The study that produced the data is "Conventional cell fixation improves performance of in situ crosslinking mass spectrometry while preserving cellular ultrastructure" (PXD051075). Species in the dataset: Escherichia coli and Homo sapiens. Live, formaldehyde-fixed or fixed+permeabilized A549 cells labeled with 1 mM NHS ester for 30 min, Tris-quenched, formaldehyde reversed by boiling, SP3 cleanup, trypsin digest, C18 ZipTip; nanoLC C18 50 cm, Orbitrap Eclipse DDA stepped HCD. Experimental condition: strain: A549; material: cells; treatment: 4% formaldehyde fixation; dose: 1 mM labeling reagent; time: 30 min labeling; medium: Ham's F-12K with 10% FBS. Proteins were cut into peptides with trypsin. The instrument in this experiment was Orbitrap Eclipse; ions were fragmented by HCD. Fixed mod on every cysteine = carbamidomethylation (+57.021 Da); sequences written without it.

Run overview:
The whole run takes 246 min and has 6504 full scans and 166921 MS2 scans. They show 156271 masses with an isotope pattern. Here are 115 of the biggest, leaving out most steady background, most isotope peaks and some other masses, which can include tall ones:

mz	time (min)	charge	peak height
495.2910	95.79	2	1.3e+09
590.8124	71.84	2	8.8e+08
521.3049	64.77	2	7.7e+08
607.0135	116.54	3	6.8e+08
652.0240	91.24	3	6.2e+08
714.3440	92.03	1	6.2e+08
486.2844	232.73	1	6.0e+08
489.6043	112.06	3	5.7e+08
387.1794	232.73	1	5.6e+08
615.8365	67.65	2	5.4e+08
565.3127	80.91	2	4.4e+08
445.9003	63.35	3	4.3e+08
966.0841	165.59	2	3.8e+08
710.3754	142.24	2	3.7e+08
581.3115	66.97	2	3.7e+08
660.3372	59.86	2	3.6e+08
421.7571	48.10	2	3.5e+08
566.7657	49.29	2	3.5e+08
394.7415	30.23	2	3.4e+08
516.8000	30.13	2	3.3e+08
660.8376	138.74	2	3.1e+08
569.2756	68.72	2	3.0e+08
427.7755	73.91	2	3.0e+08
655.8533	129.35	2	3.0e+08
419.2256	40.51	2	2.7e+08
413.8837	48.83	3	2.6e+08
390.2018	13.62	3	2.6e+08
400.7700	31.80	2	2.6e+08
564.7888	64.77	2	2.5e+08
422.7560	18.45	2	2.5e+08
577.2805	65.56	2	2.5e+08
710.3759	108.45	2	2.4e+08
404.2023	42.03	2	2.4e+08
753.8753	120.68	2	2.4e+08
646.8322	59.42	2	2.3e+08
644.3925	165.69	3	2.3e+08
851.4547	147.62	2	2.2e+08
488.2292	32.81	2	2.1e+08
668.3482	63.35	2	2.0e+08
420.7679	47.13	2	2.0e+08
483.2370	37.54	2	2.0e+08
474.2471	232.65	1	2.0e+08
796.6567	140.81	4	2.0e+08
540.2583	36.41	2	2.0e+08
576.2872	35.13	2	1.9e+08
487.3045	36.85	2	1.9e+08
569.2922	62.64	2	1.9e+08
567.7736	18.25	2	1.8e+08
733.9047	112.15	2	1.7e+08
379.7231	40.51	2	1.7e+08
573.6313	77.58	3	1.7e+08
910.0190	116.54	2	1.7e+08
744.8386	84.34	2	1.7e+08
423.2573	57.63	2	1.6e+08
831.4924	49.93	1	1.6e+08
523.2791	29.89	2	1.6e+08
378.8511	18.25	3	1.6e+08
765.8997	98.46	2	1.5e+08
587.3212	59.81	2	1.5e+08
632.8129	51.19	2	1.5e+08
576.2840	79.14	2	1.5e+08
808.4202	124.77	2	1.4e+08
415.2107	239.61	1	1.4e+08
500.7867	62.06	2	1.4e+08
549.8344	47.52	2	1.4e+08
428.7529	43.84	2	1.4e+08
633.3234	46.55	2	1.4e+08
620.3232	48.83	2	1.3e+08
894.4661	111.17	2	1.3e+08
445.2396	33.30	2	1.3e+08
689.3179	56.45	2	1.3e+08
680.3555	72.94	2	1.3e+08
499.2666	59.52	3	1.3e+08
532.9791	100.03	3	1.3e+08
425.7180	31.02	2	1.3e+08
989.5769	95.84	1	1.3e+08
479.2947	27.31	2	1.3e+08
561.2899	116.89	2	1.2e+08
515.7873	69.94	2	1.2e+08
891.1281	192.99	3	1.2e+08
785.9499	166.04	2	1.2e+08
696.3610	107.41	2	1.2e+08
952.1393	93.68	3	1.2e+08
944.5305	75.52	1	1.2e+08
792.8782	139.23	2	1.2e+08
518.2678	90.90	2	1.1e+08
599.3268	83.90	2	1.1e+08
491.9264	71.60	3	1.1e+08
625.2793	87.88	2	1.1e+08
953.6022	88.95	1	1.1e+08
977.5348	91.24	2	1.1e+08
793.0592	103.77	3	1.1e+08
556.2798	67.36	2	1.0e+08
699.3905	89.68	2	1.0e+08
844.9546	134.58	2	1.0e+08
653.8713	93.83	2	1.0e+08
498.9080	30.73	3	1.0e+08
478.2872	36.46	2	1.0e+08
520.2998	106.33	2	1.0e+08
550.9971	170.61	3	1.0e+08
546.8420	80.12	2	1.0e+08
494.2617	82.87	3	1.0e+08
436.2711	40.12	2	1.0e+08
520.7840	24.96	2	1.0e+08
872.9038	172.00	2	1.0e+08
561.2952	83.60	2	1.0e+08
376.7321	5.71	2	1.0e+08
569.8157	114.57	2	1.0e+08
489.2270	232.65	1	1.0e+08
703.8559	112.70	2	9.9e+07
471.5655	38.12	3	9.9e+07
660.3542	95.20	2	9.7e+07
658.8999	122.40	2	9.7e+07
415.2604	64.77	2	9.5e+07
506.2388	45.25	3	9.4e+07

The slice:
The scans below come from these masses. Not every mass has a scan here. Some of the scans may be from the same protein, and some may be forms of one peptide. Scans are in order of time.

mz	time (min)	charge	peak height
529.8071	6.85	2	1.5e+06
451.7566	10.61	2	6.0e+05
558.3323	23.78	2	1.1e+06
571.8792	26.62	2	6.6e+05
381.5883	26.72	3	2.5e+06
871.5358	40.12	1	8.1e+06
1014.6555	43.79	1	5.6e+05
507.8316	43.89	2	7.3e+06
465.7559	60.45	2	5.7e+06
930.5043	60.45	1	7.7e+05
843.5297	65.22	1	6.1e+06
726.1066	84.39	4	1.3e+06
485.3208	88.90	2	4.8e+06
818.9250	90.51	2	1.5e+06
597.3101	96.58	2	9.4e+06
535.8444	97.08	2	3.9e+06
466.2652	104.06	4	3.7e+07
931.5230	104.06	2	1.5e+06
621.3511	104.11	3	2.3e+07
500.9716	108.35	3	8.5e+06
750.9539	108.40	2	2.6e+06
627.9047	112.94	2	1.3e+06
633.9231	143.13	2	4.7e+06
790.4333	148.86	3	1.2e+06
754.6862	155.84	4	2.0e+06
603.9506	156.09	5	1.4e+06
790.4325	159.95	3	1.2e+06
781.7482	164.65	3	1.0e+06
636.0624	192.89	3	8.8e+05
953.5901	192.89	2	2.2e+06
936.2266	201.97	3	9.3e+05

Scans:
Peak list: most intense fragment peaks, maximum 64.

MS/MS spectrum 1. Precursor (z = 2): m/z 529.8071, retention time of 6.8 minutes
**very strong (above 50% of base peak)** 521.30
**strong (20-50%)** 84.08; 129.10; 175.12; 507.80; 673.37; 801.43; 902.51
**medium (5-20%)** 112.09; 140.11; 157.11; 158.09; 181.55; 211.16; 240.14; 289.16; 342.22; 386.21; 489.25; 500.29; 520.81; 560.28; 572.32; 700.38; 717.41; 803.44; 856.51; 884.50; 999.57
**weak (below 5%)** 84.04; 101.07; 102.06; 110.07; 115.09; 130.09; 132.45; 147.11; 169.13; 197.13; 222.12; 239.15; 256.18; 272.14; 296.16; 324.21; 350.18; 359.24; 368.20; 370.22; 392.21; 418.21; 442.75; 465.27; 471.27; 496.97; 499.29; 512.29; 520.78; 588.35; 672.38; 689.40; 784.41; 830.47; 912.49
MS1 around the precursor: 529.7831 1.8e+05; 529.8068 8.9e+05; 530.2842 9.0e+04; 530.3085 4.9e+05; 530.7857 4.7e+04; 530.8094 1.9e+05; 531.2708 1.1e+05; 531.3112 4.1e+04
Interpretation: RVNTTQK(prop)R (prob. 90%)
From: Large ribosomal subunit protein uL4 (RPL4, P36578)
What each peak is: {"84.04": "Q-17 immonium", "101.07": "Q immonium", "112.09": "R-17 immonium", "157.11": "y1-18", "158.09": "y1-17", "175.12": "y1", "239.15": "b2-17", "256.18": "b2", "342.22": "y2-17", "359.24": "y2", "370.22": "b3", "442.75": "b7^2+", "471.27": "b4", "520.81": "parent-18^2+", "521.30": "parent-17^2+", "572.32": "b5", "588.35": "y4", "672.38": "y5-17", "689.40": "y5", "700.38": "b6", "803.44": "y6", "856.51": "a7", "884.50": "b7", "902.51": "y7"}

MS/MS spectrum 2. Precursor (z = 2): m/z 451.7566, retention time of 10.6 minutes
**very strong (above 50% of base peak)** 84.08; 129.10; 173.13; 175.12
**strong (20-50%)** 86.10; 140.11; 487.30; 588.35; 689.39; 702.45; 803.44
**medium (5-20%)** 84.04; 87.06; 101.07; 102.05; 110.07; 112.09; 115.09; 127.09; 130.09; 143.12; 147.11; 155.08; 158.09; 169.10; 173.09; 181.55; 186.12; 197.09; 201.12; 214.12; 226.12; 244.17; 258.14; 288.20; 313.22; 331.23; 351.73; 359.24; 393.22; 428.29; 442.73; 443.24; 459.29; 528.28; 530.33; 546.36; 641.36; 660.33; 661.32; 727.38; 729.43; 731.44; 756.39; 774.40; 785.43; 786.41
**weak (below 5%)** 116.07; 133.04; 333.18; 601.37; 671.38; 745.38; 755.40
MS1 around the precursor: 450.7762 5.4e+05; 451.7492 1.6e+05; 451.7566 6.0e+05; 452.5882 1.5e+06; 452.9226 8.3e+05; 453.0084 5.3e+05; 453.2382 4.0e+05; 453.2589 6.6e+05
Relative to scan 1, this peptide measures about 156.10 Da lighter. The peaks in common include scan 1's y1, y2, y4, y5 and y6. Moved by the same mass: that scan's b3 to 214.12 (b2 here).
Interpretation: VNTTQK(prop)R (prob. 90%)
From: Large ribosomal subunit protein uL4 (RPL4, P36578)
What each peak is: {"84.04": "Q-17 immonium", "87.06": "N immonium", "101.07": "Q immonium", "112.09": "R-17 immonium", "158.09": "y1-17", "175.12": "y1", "186.12": "a2", "197.09": "b2-17", "214.12": "b2", "359.24": "y2", "393.22": "y6-18^2+", "487.30": "y3", "588.35": "y4", "671.38": "y5-18", "689.39": "y5", "785.43": "y6-18", "786.41": "y6-17", "803.44": "y6"}

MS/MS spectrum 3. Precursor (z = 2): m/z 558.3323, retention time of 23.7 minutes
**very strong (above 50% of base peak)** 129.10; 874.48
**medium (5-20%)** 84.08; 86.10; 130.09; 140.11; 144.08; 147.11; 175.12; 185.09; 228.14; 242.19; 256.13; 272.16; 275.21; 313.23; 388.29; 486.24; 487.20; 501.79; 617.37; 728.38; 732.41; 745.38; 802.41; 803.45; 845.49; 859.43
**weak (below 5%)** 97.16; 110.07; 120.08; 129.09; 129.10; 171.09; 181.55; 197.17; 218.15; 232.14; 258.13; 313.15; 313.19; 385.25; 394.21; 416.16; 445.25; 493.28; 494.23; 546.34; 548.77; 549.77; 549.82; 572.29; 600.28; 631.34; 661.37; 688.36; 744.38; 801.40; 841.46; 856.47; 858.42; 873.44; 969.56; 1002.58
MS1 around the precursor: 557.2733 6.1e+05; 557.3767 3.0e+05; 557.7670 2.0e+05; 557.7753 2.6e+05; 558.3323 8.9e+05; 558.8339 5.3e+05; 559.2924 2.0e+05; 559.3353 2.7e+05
Interpretation: LKAWNDIKK (prob. 99%)
From: Large ribosomal subunit protein uL4 (RPL4, P36578)
What each peak is: {"84.08": "K-17 immonium", "86.10": "L/I immonium", "129.10": "y1-18", "130.09": "y1-17", "147.11": "y1", "242.19": "b2", "275.21": "y2", "313.23": "b3", "388.29": "y3", "416.16": "int(WND)", "487.20": "int(AWND)", "493.28": "y8-17^2+", "501.79": "y8^2+", "549.82": "parent-17^2+", "617.37": "y5", "728.38": "b6", "803.45": "y6", "841.46": "b7", "856.47": "y7-18", "874.48": "y7", "969.56": "b8", "1002.58": "y8"}

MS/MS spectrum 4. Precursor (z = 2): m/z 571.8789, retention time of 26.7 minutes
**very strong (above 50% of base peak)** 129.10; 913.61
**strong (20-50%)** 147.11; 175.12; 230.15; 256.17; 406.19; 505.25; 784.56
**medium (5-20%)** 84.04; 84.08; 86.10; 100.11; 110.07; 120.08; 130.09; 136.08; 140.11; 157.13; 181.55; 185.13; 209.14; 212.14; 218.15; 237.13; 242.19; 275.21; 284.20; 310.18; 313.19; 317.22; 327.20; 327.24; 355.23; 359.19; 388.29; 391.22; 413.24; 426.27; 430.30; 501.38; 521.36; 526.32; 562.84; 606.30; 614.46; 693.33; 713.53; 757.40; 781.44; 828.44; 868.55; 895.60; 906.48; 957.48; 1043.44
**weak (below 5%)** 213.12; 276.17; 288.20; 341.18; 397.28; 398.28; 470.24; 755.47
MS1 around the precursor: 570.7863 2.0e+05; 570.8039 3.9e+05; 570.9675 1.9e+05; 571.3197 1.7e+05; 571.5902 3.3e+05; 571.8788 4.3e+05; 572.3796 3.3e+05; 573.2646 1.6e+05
Interpretation: TKEAVLLLKK (prob. 99%)
From: Large ribosomal subunit protein uL4 (RPL4, P36578)
What each peak is: {"84.04": "E-18 immonium", "84.08": "K-17 immonium", "86.10": "L/I immonium", "129.10": "y1-18", "130.09": "y1-17", "147.11": "y1", "212.14": "b2-18", "213.12": "b2-17", "230.15": "b2", "275.21": "y2", "284.20": "int(AVL)", "341.18": "b3-18", "359.19": "b3", "388.29": "y3", "397.28": "int(AVLL)", "413.24": "int(EAVL)", "501.38": "y4", "521.36": "y9^2+", "614.46": "y5", "713.53": "y6", "755.47": "b7", "784.56": "y7", "868.55": "b8", "895.60": "y8-18", "913.61": "y8"}

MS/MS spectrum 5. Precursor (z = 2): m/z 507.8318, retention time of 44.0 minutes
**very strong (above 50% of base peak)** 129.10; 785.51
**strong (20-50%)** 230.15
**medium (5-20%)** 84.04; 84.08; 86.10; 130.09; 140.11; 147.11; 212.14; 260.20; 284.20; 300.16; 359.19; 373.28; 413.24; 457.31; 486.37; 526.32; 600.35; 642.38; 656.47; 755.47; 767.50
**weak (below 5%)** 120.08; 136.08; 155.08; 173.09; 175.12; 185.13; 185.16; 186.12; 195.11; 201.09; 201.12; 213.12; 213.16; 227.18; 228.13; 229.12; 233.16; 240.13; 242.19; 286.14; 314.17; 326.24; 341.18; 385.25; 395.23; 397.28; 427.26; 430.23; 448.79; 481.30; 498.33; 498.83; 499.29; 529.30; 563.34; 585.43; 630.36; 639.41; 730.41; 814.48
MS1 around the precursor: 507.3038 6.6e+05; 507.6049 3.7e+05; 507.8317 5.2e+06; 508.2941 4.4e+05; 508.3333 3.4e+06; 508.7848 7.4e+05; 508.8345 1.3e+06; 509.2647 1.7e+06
Relative to scan 4, the neutral mass is about 128.09 Da lighter. Recurring here: scan 4's b2, b3, b7 and y1. Moved by the same mass: scan 4's y3 to 260.20 (y2 here), y4 to 373.28 (y3 here), y5 to 486.37 (y4 here), y6 to 585.43 (y5 here), y7 to 656.47 (y6 here).
Interpretation: TKEAVLLLK (prob. 99%)
From: Large ribosomal subunit protein uL4 (RPL4, P36578)
What each peak is: {"84.04": "E-18 immonium", "84.08": "K-17 immonium", "86.10": "L/I immonium", "129.10": "y1-18", "130.09": "y1-17", "147.11": "y1", "173.09": "int(EA-28)", "185.16": "int(VL-28)", "201.09": "int(EA)", "212.14": "b2-18", "213.12": "b2-17", "213.16": "int(VL)", "227.18": "int(LL)", "230.15": "b2", "242.19": "y2-18", "260.20": "y2", "284.20": "int(AVL)", "300.16": "int(EAV)", "326.24": "int(VLL)", "341.18": "b3-18", "359.19": "b3", "373.28": "y3", "397.28": "int(AVLL)", "413.24": "int(EAVL)", "430.23": "b4", "448.79": "y8-17^2+", "457.31": "y8^2+", "486.37": "y4", "498.83": "parent-18^2+", "529.30": "b5", "585.43": "y5", "642.38": "b6", "656.47": "y6", "755.47": "b7", "767.50": "y7-18", "785.51": "y7"}

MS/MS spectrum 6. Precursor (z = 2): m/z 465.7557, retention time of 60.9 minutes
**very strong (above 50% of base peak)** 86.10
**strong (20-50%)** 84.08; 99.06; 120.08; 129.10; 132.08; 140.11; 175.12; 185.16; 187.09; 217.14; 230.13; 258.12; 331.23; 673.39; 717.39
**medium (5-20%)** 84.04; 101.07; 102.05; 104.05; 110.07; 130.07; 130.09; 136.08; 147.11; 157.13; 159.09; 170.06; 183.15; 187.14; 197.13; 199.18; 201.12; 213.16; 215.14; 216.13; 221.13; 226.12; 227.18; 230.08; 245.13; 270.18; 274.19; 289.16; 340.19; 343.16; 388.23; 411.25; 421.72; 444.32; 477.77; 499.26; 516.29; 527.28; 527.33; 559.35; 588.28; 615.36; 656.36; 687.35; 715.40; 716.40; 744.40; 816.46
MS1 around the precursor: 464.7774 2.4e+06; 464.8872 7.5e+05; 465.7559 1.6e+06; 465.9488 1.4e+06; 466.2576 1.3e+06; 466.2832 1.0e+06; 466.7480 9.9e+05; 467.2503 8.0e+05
Interpretation: AWNDIK(prop)K (prob. 90%)
From: Large ribosomal subunit protein uL4 (RPL4, P36578)
What each peak is: {"84.08": "K-17 immonium", "86.10": "L/I immonium", "129.10": "y1-18", "130.09": "y1-17", "147.11": "y1", "159.09": "W immonium", "230.13": "a2", "258.12": "b2", "331.23": "y2", "343.16": "int(NDI)", "421.72": "y6-17^2+", "444.32": "y3", "527.28": "int(NDIK(prop))", "559.35": "y4", "656.36": "y5-17", "673.39": "y5"}

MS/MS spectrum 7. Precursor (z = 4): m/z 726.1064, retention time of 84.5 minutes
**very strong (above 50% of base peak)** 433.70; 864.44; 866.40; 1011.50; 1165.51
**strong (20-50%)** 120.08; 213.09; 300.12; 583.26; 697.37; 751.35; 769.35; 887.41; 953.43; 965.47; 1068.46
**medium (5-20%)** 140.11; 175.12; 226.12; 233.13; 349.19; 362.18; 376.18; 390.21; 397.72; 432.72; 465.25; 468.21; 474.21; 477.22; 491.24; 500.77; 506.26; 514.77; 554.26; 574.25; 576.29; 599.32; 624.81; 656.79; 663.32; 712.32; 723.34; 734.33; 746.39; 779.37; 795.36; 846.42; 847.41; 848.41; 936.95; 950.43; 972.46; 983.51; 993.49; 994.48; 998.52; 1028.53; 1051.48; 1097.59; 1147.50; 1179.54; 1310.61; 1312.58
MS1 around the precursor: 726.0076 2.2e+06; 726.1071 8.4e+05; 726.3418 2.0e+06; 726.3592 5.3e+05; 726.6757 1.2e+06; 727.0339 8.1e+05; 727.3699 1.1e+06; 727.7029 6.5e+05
Interpretation: K(prop)NNRQPYAVSELAGHQTSAESWGTGR as its M+1 isotope (prob. 55%); alternatively (prop)-KNNRQPYAVSELAGHQTSAESWGTGR as its M+1 isotope (prob. 20%); alternatively anything else (prob. 25%)
From: Large ribosomal subunit protein uL4 (RPL4, P36578), if the peptide is right
What each peak is (top candidate): {"175.12": "y1", "233.13": "b5^3+", "349.19": "b5^2+", "390.21": "y4", "397.72": "b6^2+", "506.26": "b8-17^2+", "514.77": "b8^2+", "576.29": "y5", "663.32": "y6", "697.37": "b5", "779.37": "y15^2+", "887.41": "y17^2+", "936.95": "y18^2+", "950.43": "y9", "972.46": "y19^2+", "1011.50": "b8-17", "1028.53": "b8", "1051.48": "y10", "1179.54": "y11"}

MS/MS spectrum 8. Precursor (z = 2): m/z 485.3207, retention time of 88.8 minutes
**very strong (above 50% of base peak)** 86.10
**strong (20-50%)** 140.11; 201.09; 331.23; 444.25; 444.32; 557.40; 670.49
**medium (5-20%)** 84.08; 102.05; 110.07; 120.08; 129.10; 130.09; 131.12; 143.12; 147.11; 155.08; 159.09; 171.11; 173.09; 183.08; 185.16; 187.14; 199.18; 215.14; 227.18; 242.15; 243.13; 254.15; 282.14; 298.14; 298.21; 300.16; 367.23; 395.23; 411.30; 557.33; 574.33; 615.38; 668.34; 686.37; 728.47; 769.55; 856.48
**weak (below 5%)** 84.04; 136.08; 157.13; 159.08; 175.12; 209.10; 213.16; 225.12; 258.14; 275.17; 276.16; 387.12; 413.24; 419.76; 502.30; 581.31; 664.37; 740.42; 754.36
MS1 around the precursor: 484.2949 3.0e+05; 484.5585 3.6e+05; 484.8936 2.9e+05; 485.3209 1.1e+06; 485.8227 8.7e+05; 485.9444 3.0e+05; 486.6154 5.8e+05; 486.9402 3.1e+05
Interpretation: EAVLLLK(prop)K (prob. 90%)
From: Large ribosomal subunit protein uL4 (RPL4, P36578)
What each peak is: {"84.04": "E-18 immonium", "84.08": "K-17 immonium", "86.10": "L/I immonium", "102.05": "a1", "129.10": "y1-18", "130.09": "y1-17", "143.12": "int(AV-28)", "147.11": "y1", "171.11": "int(AV)", "173.09": "a2", "183.08": "b2-18", "185.16": "int(VL-28)", "199.18": "int(LL-28)", "201.09": "b2", "213.16": "int(VL)", "227.18": "int(LL)", "282.14": "b3-18", "298.21": "int(LK(prop))", "300.16": "b3", "331.23": "y2", "395.23": "b4-18", "411.30": "int(LLK(prop))", "413.24": "b4", "444.32": "y3", "557.40": "y4", "670.49": "y5", "769.55": "y6"}

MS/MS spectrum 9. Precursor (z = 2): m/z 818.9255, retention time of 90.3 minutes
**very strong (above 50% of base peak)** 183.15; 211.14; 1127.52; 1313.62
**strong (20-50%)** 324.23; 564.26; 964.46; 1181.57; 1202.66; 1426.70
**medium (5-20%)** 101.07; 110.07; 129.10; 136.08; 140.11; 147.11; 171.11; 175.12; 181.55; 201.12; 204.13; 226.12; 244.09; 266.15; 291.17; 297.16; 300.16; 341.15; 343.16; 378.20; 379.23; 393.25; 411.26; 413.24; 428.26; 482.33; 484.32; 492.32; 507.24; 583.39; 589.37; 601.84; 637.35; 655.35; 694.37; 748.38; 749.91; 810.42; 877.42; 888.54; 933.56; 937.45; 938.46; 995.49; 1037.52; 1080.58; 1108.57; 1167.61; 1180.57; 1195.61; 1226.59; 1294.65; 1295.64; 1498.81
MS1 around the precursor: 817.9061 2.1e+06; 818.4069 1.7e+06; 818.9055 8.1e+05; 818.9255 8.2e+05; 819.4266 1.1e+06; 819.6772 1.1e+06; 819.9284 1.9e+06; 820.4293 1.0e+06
Interpretation: PLISVYSEK(prop)GESSGK (prob. 90%)
From: Large ribosomal subunit protein uL4 (RPL4, P36578)
What each peak is: {"129.10": "y1-18", "136.08": "Y immonium", "147.11": "y1", "183.15": "a2", "201.12": "int(IS)", "204.13": "y2", "211.14": "b2", "291.17": "y3", "324.23": "b3", "378.20": "y4", "393.25": "b4-18", "411.26": "b4", "492.32": "b5-18", "507.24": "y5", "564.26": "y6", "748.38": "y7", "810.42": "parent-17^2+", "877.42": "y8", "964.46": "y9", "1127.52": "y10", "1226.59": "y11", "1313.62": "y12", "1426.70": "y13"}

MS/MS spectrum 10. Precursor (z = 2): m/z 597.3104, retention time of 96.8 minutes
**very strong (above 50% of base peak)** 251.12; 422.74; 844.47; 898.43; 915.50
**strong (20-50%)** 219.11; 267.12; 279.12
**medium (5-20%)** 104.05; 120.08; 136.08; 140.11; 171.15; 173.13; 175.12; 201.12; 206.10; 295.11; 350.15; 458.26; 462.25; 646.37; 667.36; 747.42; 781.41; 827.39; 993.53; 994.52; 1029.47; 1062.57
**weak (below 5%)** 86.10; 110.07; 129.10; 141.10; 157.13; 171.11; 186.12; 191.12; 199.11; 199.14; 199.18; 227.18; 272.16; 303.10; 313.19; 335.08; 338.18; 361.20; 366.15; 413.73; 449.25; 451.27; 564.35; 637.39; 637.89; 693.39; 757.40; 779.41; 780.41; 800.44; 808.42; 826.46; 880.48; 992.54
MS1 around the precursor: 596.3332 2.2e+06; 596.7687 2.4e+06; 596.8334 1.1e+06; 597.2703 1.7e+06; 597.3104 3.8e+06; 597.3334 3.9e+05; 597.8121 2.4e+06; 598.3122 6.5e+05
Interpretation: MFAPTK(prop)TWR (prob. 90%)
From: Large ribosomal subunit protein uL4 (RPL4, P36578)
What each peak is: {"104.05": "M immonium", "120.08": "F immonium", "171.11": "int(PT-28)", "175.12": "y1", "191.12": "int(FA-28)", "199.11": "int(PT)", "219.11": "int(FA)", "251.12": "a2", "279.12": "b2", "350.15": "b3", "361.20": "y2", "413.73": "y6-18^2+", "422.74": "y6^2+", "449.25": "y7-18^2+", "458.26": "y7^2+", "462.25": "y3", "646.37": "y4", "747.42": "y5", "826.46": "y6-18", "844.47": "y6", "915.50": "y7", "1062.57": "y8"}

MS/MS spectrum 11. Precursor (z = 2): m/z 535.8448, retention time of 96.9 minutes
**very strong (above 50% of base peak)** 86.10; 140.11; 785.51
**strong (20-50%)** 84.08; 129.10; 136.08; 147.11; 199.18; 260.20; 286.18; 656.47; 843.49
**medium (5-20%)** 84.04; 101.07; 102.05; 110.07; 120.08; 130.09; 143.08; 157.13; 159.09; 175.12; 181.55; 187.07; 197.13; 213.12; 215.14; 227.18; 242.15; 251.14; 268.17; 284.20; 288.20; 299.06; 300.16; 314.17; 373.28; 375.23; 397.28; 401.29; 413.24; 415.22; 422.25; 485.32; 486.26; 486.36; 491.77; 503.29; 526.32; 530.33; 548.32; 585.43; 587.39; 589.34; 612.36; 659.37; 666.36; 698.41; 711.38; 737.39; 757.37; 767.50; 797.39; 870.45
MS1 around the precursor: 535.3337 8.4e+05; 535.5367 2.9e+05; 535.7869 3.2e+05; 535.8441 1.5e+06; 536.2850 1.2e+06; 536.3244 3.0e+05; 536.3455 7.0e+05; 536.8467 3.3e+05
Against scan 5, this peptide measures about 56.03 Da heavier. The peaks in common include that scan's y1, y2, y3, y4, y5, y6 and y7. Moved by the same mass, divided by the ion's charge: scan 5's b2 to 286.18, b3 to 415.22, b6 to 698.41, y8^2+ to 485.32.
Interpretation: TK(prop)EAVLLLK (prob. 90%)
From: Large ribosomal subunit protein uL4 (RPL4, P36578)
What each peak is: {"84.04": "E-18 immonium", "84.08": "K-17 immonium", "86.10": "L/I immonium", "102.05": "E immonium", "129.10": "y1-18", "130.09": "y1-17", "147.11": "y1", "260.20": "y2", "268.17": "b2-18", "284.20": "int(AVL)", "286.18": "b2", "300.16": "int(EAV)", "373.28": "y3", "397.28": "int(AVLL)", "413.24": "int(EAVL)", "415.22": "b3", "485.32": "y8^2+", "486.36": "y4", "585.43": "y5", "656.47": "y6", "698.41": "b6", "767.50": "y7-18", "785.51": "y7"}

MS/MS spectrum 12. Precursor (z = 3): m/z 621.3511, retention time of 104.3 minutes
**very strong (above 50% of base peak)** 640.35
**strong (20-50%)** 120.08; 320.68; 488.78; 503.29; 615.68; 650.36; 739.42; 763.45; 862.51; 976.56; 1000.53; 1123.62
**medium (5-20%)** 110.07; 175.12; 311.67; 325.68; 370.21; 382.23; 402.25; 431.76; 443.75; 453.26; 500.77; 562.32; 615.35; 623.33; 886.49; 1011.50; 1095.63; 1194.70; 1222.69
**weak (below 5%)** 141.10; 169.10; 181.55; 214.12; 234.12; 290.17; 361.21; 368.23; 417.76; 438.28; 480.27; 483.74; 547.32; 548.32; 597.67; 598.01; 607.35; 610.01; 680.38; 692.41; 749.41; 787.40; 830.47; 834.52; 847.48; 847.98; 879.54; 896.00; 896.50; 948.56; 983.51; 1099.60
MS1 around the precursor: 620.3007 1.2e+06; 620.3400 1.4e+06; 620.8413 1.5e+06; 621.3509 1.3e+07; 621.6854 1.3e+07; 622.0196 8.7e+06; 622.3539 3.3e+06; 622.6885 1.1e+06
Interpretation: APIRPDIVNFVHTNLR (prob. 99%)
From: Large ribosomal subunit protein uL4 (RPL4, P36578)
What each peak is: {"110.07": "H immonium", "120.08": "F immonium", "141.10": "a2", "169.10": "b2", "175.12": "y1", "214.12": "int(VN)", "311.67": "y5-18^2+", "320.68": "y5^2+", "325.68": "b6^2+", "361.21": "y6-18^2+", "370.21": "y6^2+", "382.23": "b7^2+", "402.25": "y3", "431.76": "b8^2+", "438.28": "b4", "443.75": "y7^2+", "480.27": "b9-17^2+", "488.78": "b9^2+", "500.77": "y8^2+", "503.29": "y4", "562.32": "b10^2+", "597.67": "y15^3+", "598.01": "y15^3+ 13C", "615.35": "parent-18^3+", "615.68": "parent-17^3+", "623.33": "y5-17", "640.35": "y5", "650.36": "b6", "680.38": "b12^2+", "692.41": "int(PIRPDI)", "739.42": "y6", "763.45": "b7", "834.52": "a8", "847.48": "y14^2+", "847.98": "y14^2+ 13C", "862.51": "b8", "886.49": "y7", "896.00": "y15^2+", "896.50": "y15^2+ 13C", "948.56": "a9", "976.56": "b9", "983.51": "y8-17", "1000.53": "y8", "1095.63": "a10", "1099.60": "y9", "1123.62": "b10", "1194.70": "a11", "1222.69": "b11"}

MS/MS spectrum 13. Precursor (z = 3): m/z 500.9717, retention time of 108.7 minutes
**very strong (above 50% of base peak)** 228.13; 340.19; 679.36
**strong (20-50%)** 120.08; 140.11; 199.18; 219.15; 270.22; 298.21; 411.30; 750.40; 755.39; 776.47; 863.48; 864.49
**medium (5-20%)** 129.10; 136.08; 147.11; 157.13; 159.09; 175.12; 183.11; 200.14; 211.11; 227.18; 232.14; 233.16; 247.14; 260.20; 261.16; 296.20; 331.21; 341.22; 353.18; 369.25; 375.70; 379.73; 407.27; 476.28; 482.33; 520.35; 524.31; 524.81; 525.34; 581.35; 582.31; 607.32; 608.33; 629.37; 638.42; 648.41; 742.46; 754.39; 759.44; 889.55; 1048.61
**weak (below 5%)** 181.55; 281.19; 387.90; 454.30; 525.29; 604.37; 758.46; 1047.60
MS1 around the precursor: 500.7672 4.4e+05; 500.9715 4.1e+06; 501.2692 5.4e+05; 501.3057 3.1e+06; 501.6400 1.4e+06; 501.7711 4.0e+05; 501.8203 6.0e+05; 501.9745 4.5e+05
Interpretation: LNILK(prop)LAPGGHVGR (prob. 90%)
From: Large ribosomal subunit protein uL4 (RPL4, P36578)
What each peak is: {"175.12": "y1", "199.18": "int(IL-28)", "200.14": "a2", "211.11": "b2-17", "227.18": "int(IL)", "228.13": "b2", "232.14": "y2", "270.22": "int(LK(prop)-28)", "298.21": "int(LK(prop))", "331.21": "y3", "340.19": "y7^2+", "341.22": "b3", "369.25": "int(K(prop)LA)", "375.70": "y8^2+", "411.30": "int(ILK(prop))", "454.30": "b4", "482.33": "int(LK(prop)LA)", "524.31": "y10^2+", "525.29": "y5", "525.34": "int(NILK(prop))", "582.31": "y6", "638.42": "b5", "679.36": "y7", "750.40": "y8", "863.48": "y9", "864.49": "y9 13C", "1047.60": "y10"}

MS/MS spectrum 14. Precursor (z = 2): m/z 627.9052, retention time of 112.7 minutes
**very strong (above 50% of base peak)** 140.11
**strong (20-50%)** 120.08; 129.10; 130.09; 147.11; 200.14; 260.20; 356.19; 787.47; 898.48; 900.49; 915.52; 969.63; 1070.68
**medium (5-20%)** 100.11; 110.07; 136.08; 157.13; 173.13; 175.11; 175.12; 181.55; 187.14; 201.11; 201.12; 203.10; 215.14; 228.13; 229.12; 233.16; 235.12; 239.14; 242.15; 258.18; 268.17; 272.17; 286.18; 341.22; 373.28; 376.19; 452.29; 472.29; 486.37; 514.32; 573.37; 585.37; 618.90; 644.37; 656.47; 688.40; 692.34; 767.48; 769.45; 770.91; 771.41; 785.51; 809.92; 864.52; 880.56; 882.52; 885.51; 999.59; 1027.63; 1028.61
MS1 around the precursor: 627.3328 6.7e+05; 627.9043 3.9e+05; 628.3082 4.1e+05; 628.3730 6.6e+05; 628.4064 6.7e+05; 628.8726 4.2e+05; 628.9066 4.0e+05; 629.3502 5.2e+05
Against scan 11, the neutral mass is about 184.12 Da heavier. Shared peaks include scan 11's y1, y2, y3, y4, y6 and y7. Shifted by that mass: scan 11's b6 to 882.52 (b7 here).
Interpretation: K(prop)TK(prop)EAVLLLK (prob. 65%); alternatively (prop)-KTK(prop)EAVLLLK (prob. 25%)
From: Large ribosomal subunit protein uL4 (RPL4, P36578)
What each peak is (top candidate): {"129.10": "y1-18", "130.09": "y1-17", "147.11": "y1", "157.13": "a1", "258.18": "a2", "260.20": "y2", "268.17": "b2-18", "286.18": "b2", "373.28": "y3", "452.29": "b3-18", "486.37": "y4", "618.90": "parent-18^2+", "656.47": "y6", "769.45": "b6", "785.51": "y7", "864.52": "b7-18", "882.52": "b7", "969.63": "y8", "1070.68": "y9"}

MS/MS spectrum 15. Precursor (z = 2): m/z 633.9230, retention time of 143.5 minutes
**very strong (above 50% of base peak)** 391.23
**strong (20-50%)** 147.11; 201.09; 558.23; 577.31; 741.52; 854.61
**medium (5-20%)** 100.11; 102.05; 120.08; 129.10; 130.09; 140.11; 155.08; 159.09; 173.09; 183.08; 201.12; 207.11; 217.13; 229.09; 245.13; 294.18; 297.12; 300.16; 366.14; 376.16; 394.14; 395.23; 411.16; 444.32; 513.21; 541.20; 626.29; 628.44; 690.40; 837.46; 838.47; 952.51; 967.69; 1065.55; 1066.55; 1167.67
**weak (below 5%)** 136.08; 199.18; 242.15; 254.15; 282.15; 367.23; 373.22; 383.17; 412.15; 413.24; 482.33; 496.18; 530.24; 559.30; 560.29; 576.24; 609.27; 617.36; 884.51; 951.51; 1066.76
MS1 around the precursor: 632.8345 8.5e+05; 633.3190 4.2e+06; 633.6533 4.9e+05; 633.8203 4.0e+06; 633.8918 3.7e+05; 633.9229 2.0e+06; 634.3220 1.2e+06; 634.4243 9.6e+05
Compared with scan 8, the neutral mass is about 297.20 Da heavier. The peaks in common include scan 8's b2, b3, b4 and y1. Shifted by that mass: that scan's y2 to 628.44 (y4 here), y3 to 741.52 (y5 here), y4 to 854.61 (y6 here), y5 to 967.69 (y7 here), y6 to 1066.76 (y8 here).
Interpretation: EAVLLLK(prop)K(prop)LK (prob. 90%)
From: Large ribosomal subunit protein uL4 (RPL4, P36578)
What each peak is: {"102.05": "a1", "129.10": "y1-18", "130.09": "y1-17", "147.11": "y1", "173.09": "a2", "183.08": "b2-18", "201.09": "b2", "282.15": "b3-18", "300.16": "b3", "395.23": "b4-18", "413.24": "b4", "444.32": "y3", "482.33": "int(LK(prop)K(prop))", "628.44": "y4", "741.52": "y5", "854.61": "y6", "967.69": "y7", "1066.76": "y8"}

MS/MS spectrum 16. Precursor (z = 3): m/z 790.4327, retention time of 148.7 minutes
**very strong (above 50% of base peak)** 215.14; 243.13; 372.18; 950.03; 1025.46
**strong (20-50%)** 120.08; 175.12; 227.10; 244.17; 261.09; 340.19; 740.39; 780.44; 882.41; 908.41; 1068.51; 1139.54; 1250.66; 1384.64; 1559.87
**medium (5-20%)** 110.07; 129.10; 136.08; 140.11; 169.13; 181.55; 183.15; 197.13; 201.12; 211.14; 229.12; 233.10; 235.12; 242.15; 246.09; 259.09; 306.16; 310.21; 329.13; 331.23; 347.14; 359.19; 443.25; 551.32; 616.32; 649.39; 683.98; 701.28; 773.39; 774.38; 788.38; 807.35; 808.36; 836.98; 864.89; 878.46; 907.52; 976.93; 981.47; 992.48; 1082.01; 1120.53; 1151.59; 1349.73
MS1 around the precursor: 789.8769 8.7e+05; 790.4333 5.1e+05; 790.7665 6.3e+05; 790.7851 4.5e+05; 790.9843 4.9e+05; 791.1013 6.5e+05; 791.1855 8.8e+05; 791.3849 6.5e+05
Interpretation: IEEVPELPLVVEDKVEGYK(prop)K (prob. 90%)
From: Large ribosomal subunit protein uL4 (RPL4, P36578)
What each peak is: {"129.10": "y1-18", "136.08": "Y immonium", "215.14": "a2", "243.13": "b2", "310.21": "int(PLV)", "331.23": "y2", "340.19": "int(PEL)", "372.18": "b3", "551.32": "y4", "649.39": "int(PELPLV)", "780.44": "y13^2+", "836.98": "y14^2+", "907.52": "y7", "950.03": "y16^2+", "1151.59": "y9", "1250.66": "y10", "1349.73": "y11", "1559.87": "y13"}

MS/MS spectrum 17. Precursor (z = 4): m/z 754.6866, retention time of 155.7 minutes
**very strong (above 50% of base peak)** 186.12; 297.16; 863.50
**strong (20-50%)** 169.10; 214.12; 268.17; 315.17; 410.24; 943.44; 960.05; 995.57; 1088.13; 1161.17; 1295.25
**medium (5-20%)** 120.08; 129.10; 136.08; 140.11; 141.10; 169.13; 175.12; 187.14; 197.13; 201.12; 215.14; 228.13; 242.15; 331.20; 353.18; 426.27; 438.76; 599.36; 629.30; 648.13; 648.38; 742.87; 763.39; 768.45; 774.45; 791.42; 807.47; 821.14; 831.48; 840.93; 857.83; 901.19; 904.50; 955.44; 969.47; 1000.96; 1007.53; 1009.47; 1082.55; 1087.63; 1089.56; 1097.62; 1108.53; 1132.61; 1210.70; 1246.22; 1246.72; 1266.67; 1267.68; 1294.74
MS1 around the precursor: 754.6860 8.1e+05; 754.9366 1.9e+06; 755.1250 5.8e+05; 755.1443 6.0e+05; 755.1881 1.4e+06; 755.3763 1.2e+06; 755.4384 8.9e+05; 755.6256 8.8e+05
Interpretation: NVTLPAVFK(prop)APIRPDIVNFVHTNLRK (prob. 40%); alternatively anything else (prob. 60%)
From: Large ribosomal subunit protein uL4 (RPL4, P36578), if the peptide is right
What each peak is: {"120.08": "F immonium", "129.10": "y1-18", "141.10": "int(PA-28)", "169.10": "int(PA)", "186.12": "a2", "187.14": "int(TL-28)", "197.13": "int(TL-18)", "201.12": "int(VT)", "214.12": "b2", "215.14": "int(TL)", "228.13": "int(NL)", "268.17": "int(PAV)", "297.16": "b3-18", "315.17": "b3", "410.24": "b4-18", "599.36": "int(PAVFK(prop))", "768.45": "y6", "774.45": "y19^3+", "807.47": "y20^3+", "863.50": "y22^3+", "901.19": "y23^3+", "960.05": "y16^2+", "995.57": "y17^2+", "1087.63": "y18^2+", "1088.13": "y18^2+ 13C", "1161.17": "y19^2+", "1210.70": "y20^2+", "1246.22": "y21^2+", "1246.72": "y21^2+ 13C", "1294.74": "y22^2+", "1295.25": "y22^2+ 13C"}

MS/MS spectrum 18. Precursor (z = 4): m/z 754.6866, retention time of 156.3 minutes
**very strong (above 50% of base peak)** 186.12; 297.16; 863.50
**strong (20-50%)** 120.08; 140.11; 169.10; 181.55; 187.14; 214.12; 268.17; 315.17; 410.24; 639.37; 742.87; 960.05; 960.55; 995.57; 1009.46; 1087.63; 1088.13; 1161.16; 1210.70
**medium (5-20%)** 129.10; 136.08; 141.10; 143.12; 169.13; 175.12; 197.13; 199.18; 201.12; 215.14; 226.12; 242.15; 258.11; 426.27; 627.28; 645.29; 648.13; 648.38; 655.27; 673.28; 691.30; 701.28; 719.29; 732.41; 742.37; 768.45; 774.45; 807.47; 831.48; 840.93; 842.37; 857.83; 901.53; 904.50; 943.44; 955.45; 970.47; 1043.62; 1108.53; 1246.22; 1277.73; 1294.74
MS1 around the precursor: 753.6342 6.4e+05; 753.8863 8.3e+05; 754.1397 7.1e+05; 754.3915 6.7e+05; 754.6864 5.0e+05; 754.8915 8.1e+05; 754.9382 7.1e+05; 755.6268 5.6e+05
Interpretation: NVTLPAVFK(prop)APIRPDIVNFVHTNLRK (prob. 40%); alternatively anything else (prob. 60%)
From: Large ribosomal subunit protein uL4 (RPL4, P36578), if the peptide is right
What each peak is: {"120.08": "F immonium", "129.10": "y1-18", "141.10": "int(PA-28)", "169.10": "int(PA)", "186.12": "a2", "187.14": "int(TL-28)", "197.13": "int(TL-18)", "201.12": "int(VT)", "214.12": "b2", "215.14": "int(TL)", "268.17": "int(PAV)", "297.16": "b3-18", "315.17": "b3", "410.24": "b4-18", "768.45": "y6", "774.45": "y19^3+", "807.47": "y20^3+", "863.50": "y22^3+", "960.05": "y16^2+", "960.55": "y16^2+ 13C", "995.57": "y17^2+", "1087.63": "y18^2+", "1088.13": "y18^2+ 13C", "1161.16": "y19^2+", "1210.70": "y20^2+", "1246.22": "y21^2+", "1294.74": "y22^2+"}

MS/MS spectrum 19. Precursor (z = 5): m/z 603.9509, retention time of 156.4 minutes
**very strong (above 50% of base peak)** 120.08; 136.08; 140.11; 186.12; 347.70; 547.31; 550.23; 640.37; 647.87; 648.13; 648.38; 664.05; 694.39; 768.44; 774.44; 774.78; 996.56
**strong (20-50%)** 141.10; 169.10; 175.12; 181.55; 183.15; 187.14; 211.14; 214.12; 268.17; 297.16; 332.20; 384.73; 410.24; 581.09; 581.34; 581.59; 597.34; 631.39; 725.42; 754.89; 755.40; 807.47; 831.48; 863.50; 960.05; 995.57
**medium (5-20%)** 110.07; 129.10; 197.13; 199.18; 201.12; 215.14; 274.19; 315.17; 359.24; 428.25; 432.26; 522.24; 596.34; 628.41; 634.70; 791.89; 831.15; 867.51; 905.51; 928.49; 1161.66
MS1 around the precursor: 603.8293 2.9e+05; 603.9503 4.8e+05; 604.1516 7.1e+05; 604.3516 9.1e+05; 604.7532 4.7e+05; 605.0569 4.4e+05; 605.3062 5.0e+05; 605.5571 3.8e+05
Interpretation: NVTLPAVFK(prop)APIRPDIVNFVHTNLRK (prob. 40%); alternatively anything else (prob. 60%)
From: Large ribosomal subunit protein uL4 (RPL4, P36578), if the peptide is right
What each peak is: {"110.07": "H immonium", "120.08": "F immonium", "129.10": "y1-18", "141.10": "int(PA-28)", "169.10": "int(PA)", "183.15": "int(LP-28)", "186.12": "a2", "187.14": "int(TL-28)", "197.13": "int(TL-18)", "201.12": "int(VT)", "211.14": "int(LP)", "214.12": "b2", "215.14": "int(TL)", "268.17": "int(PAV)", "297.16": "b3-18", "315.17": "b3", "332.20": "int(FK(prop))", "384.73": "y6^2+", "410.24": "b4-18", "428.25": "b4", "596.34": "b6", "631.39": "y5", "640.37": "y16^3+", "664.05": "y17^3+", "725.42": "y18^3+", "768.44": "y6", "774.44": "y19^3+", "774.78": "y19^3+ 13C", "807.47": "y20^3+", "831.15": "y21^3+", "831.48": "y21^3+ 13C", "863.50": "y22^3+", "867.51": "y7", "960.05": "y16^2+", "995.57": "y17^2+"}

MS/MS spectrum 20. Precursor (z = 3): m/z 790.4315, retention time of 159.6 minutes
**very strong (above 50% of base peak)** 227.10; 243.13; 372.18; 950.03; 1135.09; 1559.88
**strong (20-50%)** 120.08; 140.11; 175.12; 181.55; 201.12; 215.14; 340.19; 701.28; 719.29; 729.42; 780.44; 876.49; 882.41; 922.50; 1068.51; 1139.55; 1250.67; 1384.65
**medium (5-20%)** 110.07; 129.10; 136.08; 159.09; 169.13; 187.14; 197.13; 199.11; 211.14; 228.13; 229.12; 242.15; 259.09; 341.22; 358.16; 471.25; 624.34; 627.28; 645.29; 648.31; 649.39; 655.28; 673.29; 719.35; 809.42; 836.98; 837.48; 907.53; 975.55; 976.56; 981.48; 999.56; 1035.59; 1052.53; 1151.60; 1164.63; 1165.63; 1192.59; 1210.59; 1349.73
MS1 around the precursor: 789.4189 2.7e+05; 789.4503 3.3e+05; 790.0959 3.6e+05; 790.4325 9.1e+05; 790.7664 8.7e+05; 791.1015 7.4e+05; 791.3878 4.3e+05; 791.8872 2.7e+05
Same precursor as scan 16, but 11 min later. A modification may sit on another residue here, which would move the fragments between the two sites. Shared peaks include scan 16's y7, y9, y10, y11, y13, y13^2+, y14^2+ and y16^2+.
Interpretation: IEEVPELPLVVEDK(prop)VEGYKK (prob. 75%); alternatively IEEVPELPLVVEDKVEGYK(prop)K (prob. 15%)
From: Large ribosomal subunit protein uL4 (RPL4, P36578)
What each peak is (top candidate): {"129.10": "y1-18", "136.08": "Y immonium", "215.14": "a2", "243.13": "b2", "340.19": "int(PEL)", "358.16": "int(EEV)", "372.18": "b3", "471.25": "b4", "624.34": "y5", "649.39": "int(PELPLV)", "780.44": "y13^2+", "836.98": "y14^2+", "837.48": "y14^2+ 13C", "907.53": "y7", "950.03": "y16^2+", "999.56": "y17^2+", "1151.60": "y9", "1250.67": "y10", "1349.73": "y11", "1559.88": "y13"}

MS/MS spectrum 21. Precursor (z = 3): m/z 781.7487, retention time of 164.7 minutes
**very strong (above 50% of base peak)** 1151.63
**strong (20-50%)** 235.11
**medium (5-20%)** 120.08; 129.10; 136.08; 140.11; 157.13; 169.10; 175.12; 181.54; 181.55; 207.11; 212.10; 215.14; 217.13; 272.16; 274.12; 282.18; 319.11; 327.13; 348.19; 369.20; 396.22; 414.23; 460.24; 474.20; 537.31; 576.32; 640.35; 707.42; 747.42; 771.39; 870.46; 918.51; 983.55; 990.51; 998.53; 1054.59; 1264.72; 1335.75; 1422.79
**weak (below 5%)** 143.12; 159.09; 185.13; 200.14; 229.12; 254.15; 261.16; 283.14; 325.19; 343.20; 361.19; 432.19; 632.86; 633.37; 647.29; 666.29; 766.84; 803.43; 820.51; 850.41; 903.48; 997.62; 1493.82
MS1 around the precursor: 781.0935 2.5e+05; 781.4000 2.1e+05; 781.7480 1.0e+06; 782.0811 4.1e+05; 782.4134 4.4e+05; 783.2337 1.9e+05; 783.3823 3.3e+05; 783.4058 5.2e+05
Interpretation: YAICSALAASALPALVMSK(prop)GHR (prob. 90%)
From: Large ribosomal subunit protein uL4 (RPL4, P36578)
What each peak is: {"136.08": "Y immonium", "157.13": "int(AI-28)", "169.10": "int(PA)", "175.12": "y1", "185.13": "int(AI)", "207.11": "a2", "235.11": "b2", "254.15": "int(SK(prop)-18)", "272.16": "int(SK(prop))", "274.12": "int(IC)", "282.18": "int(ALP)", "319.11": "int(CSA)", "343.20": "int(SALA)", "348.19": "b3", "369.20": "y3", "432.19": "int(AICS)", "576.32": "y10^2+", "632.86": "y11^2+", "633.37": "y11^2+ 13C", "640.35": "y5", "666.29": "b6", "747.42": "y14^2+", "771.39": "y6", "850.41": "b8", "870.46": "y7", "918.51": "y18^2+", "983.55": "y8", "998.53": "y19^2+", "1054.59": "y9", "1151.63": "y10", "1264.72": "y11", "1335.75": "y12", "1422.79": "y13", "1493.82": "y14"}

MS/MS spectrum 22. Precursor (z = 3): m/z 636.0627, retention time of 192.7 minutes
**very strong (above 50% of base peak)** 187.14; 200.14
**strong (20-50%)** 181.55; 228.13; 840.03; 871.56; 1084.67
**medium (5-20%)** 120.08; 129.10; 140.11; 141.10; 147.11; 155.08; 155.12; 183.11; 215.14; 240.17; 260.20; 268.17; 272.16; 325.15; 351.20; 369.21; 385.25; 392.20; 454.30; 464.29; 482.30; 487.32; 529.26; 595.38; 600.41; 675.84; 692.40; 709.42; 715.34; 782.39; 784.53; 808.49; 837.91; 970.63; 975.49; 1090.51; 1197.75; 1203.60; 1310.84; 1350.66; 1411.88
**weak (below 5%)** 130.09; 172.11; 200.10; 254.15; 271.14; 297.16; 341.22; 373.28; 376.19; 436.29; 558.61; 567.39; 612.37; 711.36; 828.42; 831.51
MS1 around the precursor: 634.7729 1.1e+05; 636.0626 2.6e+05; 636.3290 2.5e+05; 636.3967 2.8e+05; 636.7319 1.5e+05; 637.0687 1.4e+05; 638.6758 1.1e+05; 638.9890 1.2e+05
Interpretation: NIPGITLLNVSK(prop)LNILK (prob. 90%)
From: Large ribosomal subunit protein uL4 (RPL4, P36578)
What each peak is: {"129.10": "y1-18", "130.09": "y1-17", "147.11": "y1", "155.08": "int(PG)", "187.14": "y3^2+", "200.14": "a2", "215.14": "int(IT)", "228.13": "b2", "254.15": "int(SK(prop)-18)", "260.20": "y2", "268.17": "int(IPG)", "272.16": "int(SK(prop))", "341.22": "int(LLN)", "369.21": "int(PGIT)", "373.28": "y3", "385.25": "int(SK(prop)L)", "436.29": "y7^2+", "454.30": "int(LNIL)", "482.30": "int(PGITL)", "487.32": "y4", "595.38": "int(PGITLL)", "600.41": "y5", "692.40": "b7-17", "709.42": "b7", "784.53": "y6", "831.51": "y15-17^2+", "840.03": "y15^2+", "871.56": "y7", "970.63": "y8", "1084.67": "y9", "1197.75": "y10", "1310.84": "y11", "1411.88": "y12"}

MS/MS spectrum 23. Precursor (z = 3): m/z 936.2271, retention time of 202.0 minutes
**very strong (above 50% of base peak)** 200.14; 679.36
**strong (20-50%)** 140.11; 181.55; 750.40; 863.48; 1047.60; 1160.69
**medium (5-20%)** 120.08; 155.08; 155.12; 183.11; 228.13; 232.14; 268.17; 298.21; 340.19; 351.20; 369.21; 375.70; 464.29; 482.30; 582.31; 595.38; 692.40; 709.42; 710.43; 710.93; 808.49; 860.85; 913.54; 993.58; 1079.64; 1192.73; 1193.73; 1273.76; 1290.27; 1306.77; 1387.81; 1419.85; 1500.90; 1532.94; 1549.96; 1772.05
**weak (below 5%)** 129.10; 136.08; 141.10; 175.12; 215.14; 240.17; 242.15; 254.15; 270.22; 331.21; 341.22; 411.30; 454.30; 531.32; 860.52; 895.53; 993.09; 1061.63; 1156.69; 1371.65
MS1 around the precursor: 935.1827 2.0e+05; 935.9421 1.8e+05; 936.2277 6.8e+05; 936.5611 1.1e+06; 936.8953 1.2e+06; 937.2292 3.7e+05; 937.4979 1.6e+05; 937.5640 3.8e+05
Compared with scan 22, this peptide measures about 900.49 Da heavier. Recurring here: that scan's b2 and b7. Shifted by that mass: that scan's y1 to 1047.60 (y10 here), y2 to 1160.69 (y11 here), y3 to 1273.76 (y12 here), y4 to 1387.81 (y13 here), y5 to 1500.90 (y14 here).
Interpretation: NIPGITLLNVSK(prop)LNILK(prop)LAPGGHVGR (prob. 80%); alternatively anything else (prob. 20%)
From: Large ribosomal subunit protein uL4 (RPL4, P36578), if the peptide is right
What each peak is: {"155.08": "int(PG)", "175.12": "y1", "200.14": "a2", "215.14": "int(IT)", "228.13": "b2", "232.14": "y2", "268.17": "int(IPG)", "270.22": "int(K(prop)L-28)", "298.21": "int(K(prop)L)", "331.21": "y3", "340.19": "y7^2+", "341.22": "int(LLN)", "369.21": "int(PGIT)", "375.70": "y8^2+", "411.30": "int(ILK(prop))", "454.30": "int(LNIL)", "482.30": "int(PGITL)", "582.31": "y6", "595.38": "int(PGITLL)", "679.36": "y7", "692.40": "b7-17", "709.42": "b7", "710.43": "b13^2+", "710.93": "b13^2+ 13C", "750.40": "y8", "860.52": "y24^3+", "860.85": "y24^3+ 13C", "863.48": "y9", "993.09": "y18^2+", "993.58": "y18^2+ 13C", "1047.60": "y10", "1156.69": "y21^2+", "1160.69": "y11", "1273.76": "y12", "1290.27": "y24^2+", "1306.77": "b12", "1387.81": "y13", "1419.85": "b13", "1500.90": "y14", "1772.05": "y16"}

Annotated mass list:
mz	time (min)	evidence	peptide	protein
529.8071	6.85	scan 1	RVNTTQK(prop)R	RPL4
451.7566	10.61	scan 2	VNTTQK(prop)R	RPL4
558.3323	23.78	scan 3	LKAWNDIKK	RPL4
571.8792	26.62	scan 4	TKEAVLLLKK	RPL4
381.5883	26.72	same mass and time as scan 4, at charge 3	TKEAVLLLKK	RPL4
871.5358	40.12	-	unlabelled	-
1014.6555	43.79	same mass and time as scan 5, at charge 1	TKEAVLLLK	RPL4
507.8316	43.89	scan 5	TKEAVLLLK	RPL4
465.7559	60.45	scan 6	AWNDIK(prop)K	RPL4
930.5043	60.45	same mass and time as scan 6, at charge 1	AWNDIK(prop)K	RPL4
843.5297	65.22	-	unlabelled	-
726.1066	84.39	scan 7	K(prop)NNRQPYAVSELAGHQTSAESWGTGR as its M+1 isotope (uncertain)	RPL4, if the peptide is right
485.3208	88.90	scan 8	EAVLLLK(prop)K	RPL4
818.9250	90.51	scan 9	PLISVYSEK(prop)GESSGK	RPL4
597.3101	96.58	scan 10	MFAPTK(prop)TWR	RPL4
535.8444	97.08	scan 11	TK(prop)EAVLLLK	RPL4
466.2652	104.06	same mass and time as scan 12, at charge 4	APIRPDIVNFVHTNLR	RPL4
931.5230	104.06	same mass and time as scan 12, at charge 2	APIRPDIVNFVHTNLR	RPL4
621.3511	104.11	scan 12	APIRPDIVNFVHTNLR	RPL4
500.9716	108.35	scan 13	LNILK(prop)LAPGGHVGR	RPL4
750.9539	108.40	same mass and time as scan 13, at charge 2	LNILK(prop)LAPGGHVGR	RPL4
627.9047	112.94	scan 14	K(prop)TK(prop)EAVLLLK (site uncertain)	RPL4
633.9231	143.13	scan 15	EAVLLLK(prop)K(prop)LK	RPL4
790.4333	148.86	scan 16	IEEVPELPLVVEDKVEGYK(prop)K	RPL4
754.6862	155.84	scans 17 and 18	NVTLPAVFK(prop)APIRPDIVNFVHTNLRK (only a guess)	RPL4, if the peptide is right
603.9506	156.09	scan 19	NVTLPAVFK(prop)APIRPDIVNFVHTNLRK (only a guess)	RPL4, if the peptide is right
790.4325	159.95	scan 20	IEEVPELPLVVEDK(prop)VEGYKK (site uncertain)	RPL4
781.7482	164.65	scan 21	YAICSALAASALPALVMSK(prop)GHR	RPL4
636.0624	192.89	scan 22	NIPGITLLNVSK(prop)LNILK	RPL4
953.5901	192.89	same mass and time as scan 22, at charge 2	NIPGITLLNVSK(prop)LNILK	RPL4
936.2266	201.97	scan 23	NIPGITLLNVSK(prop)LNILK(prop)LAPGGHVGR (uncertain)	RPL4, if the peptide is right

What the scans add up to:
- Scans 1, 2, 3, 4, 5, 6, 8, 9, 10, 11, 12, 13, 14, 15, 16, 20, 21 and 22: 16 peptides of Large ribosomal subunit protein uL4 (RPL4, P36578). These scans cover residues 6-20, 30-45, 101-109, 114-182 and 223-248 of its 427 residues. Scans 7, 17, 18, 19 and 23 may belong here too.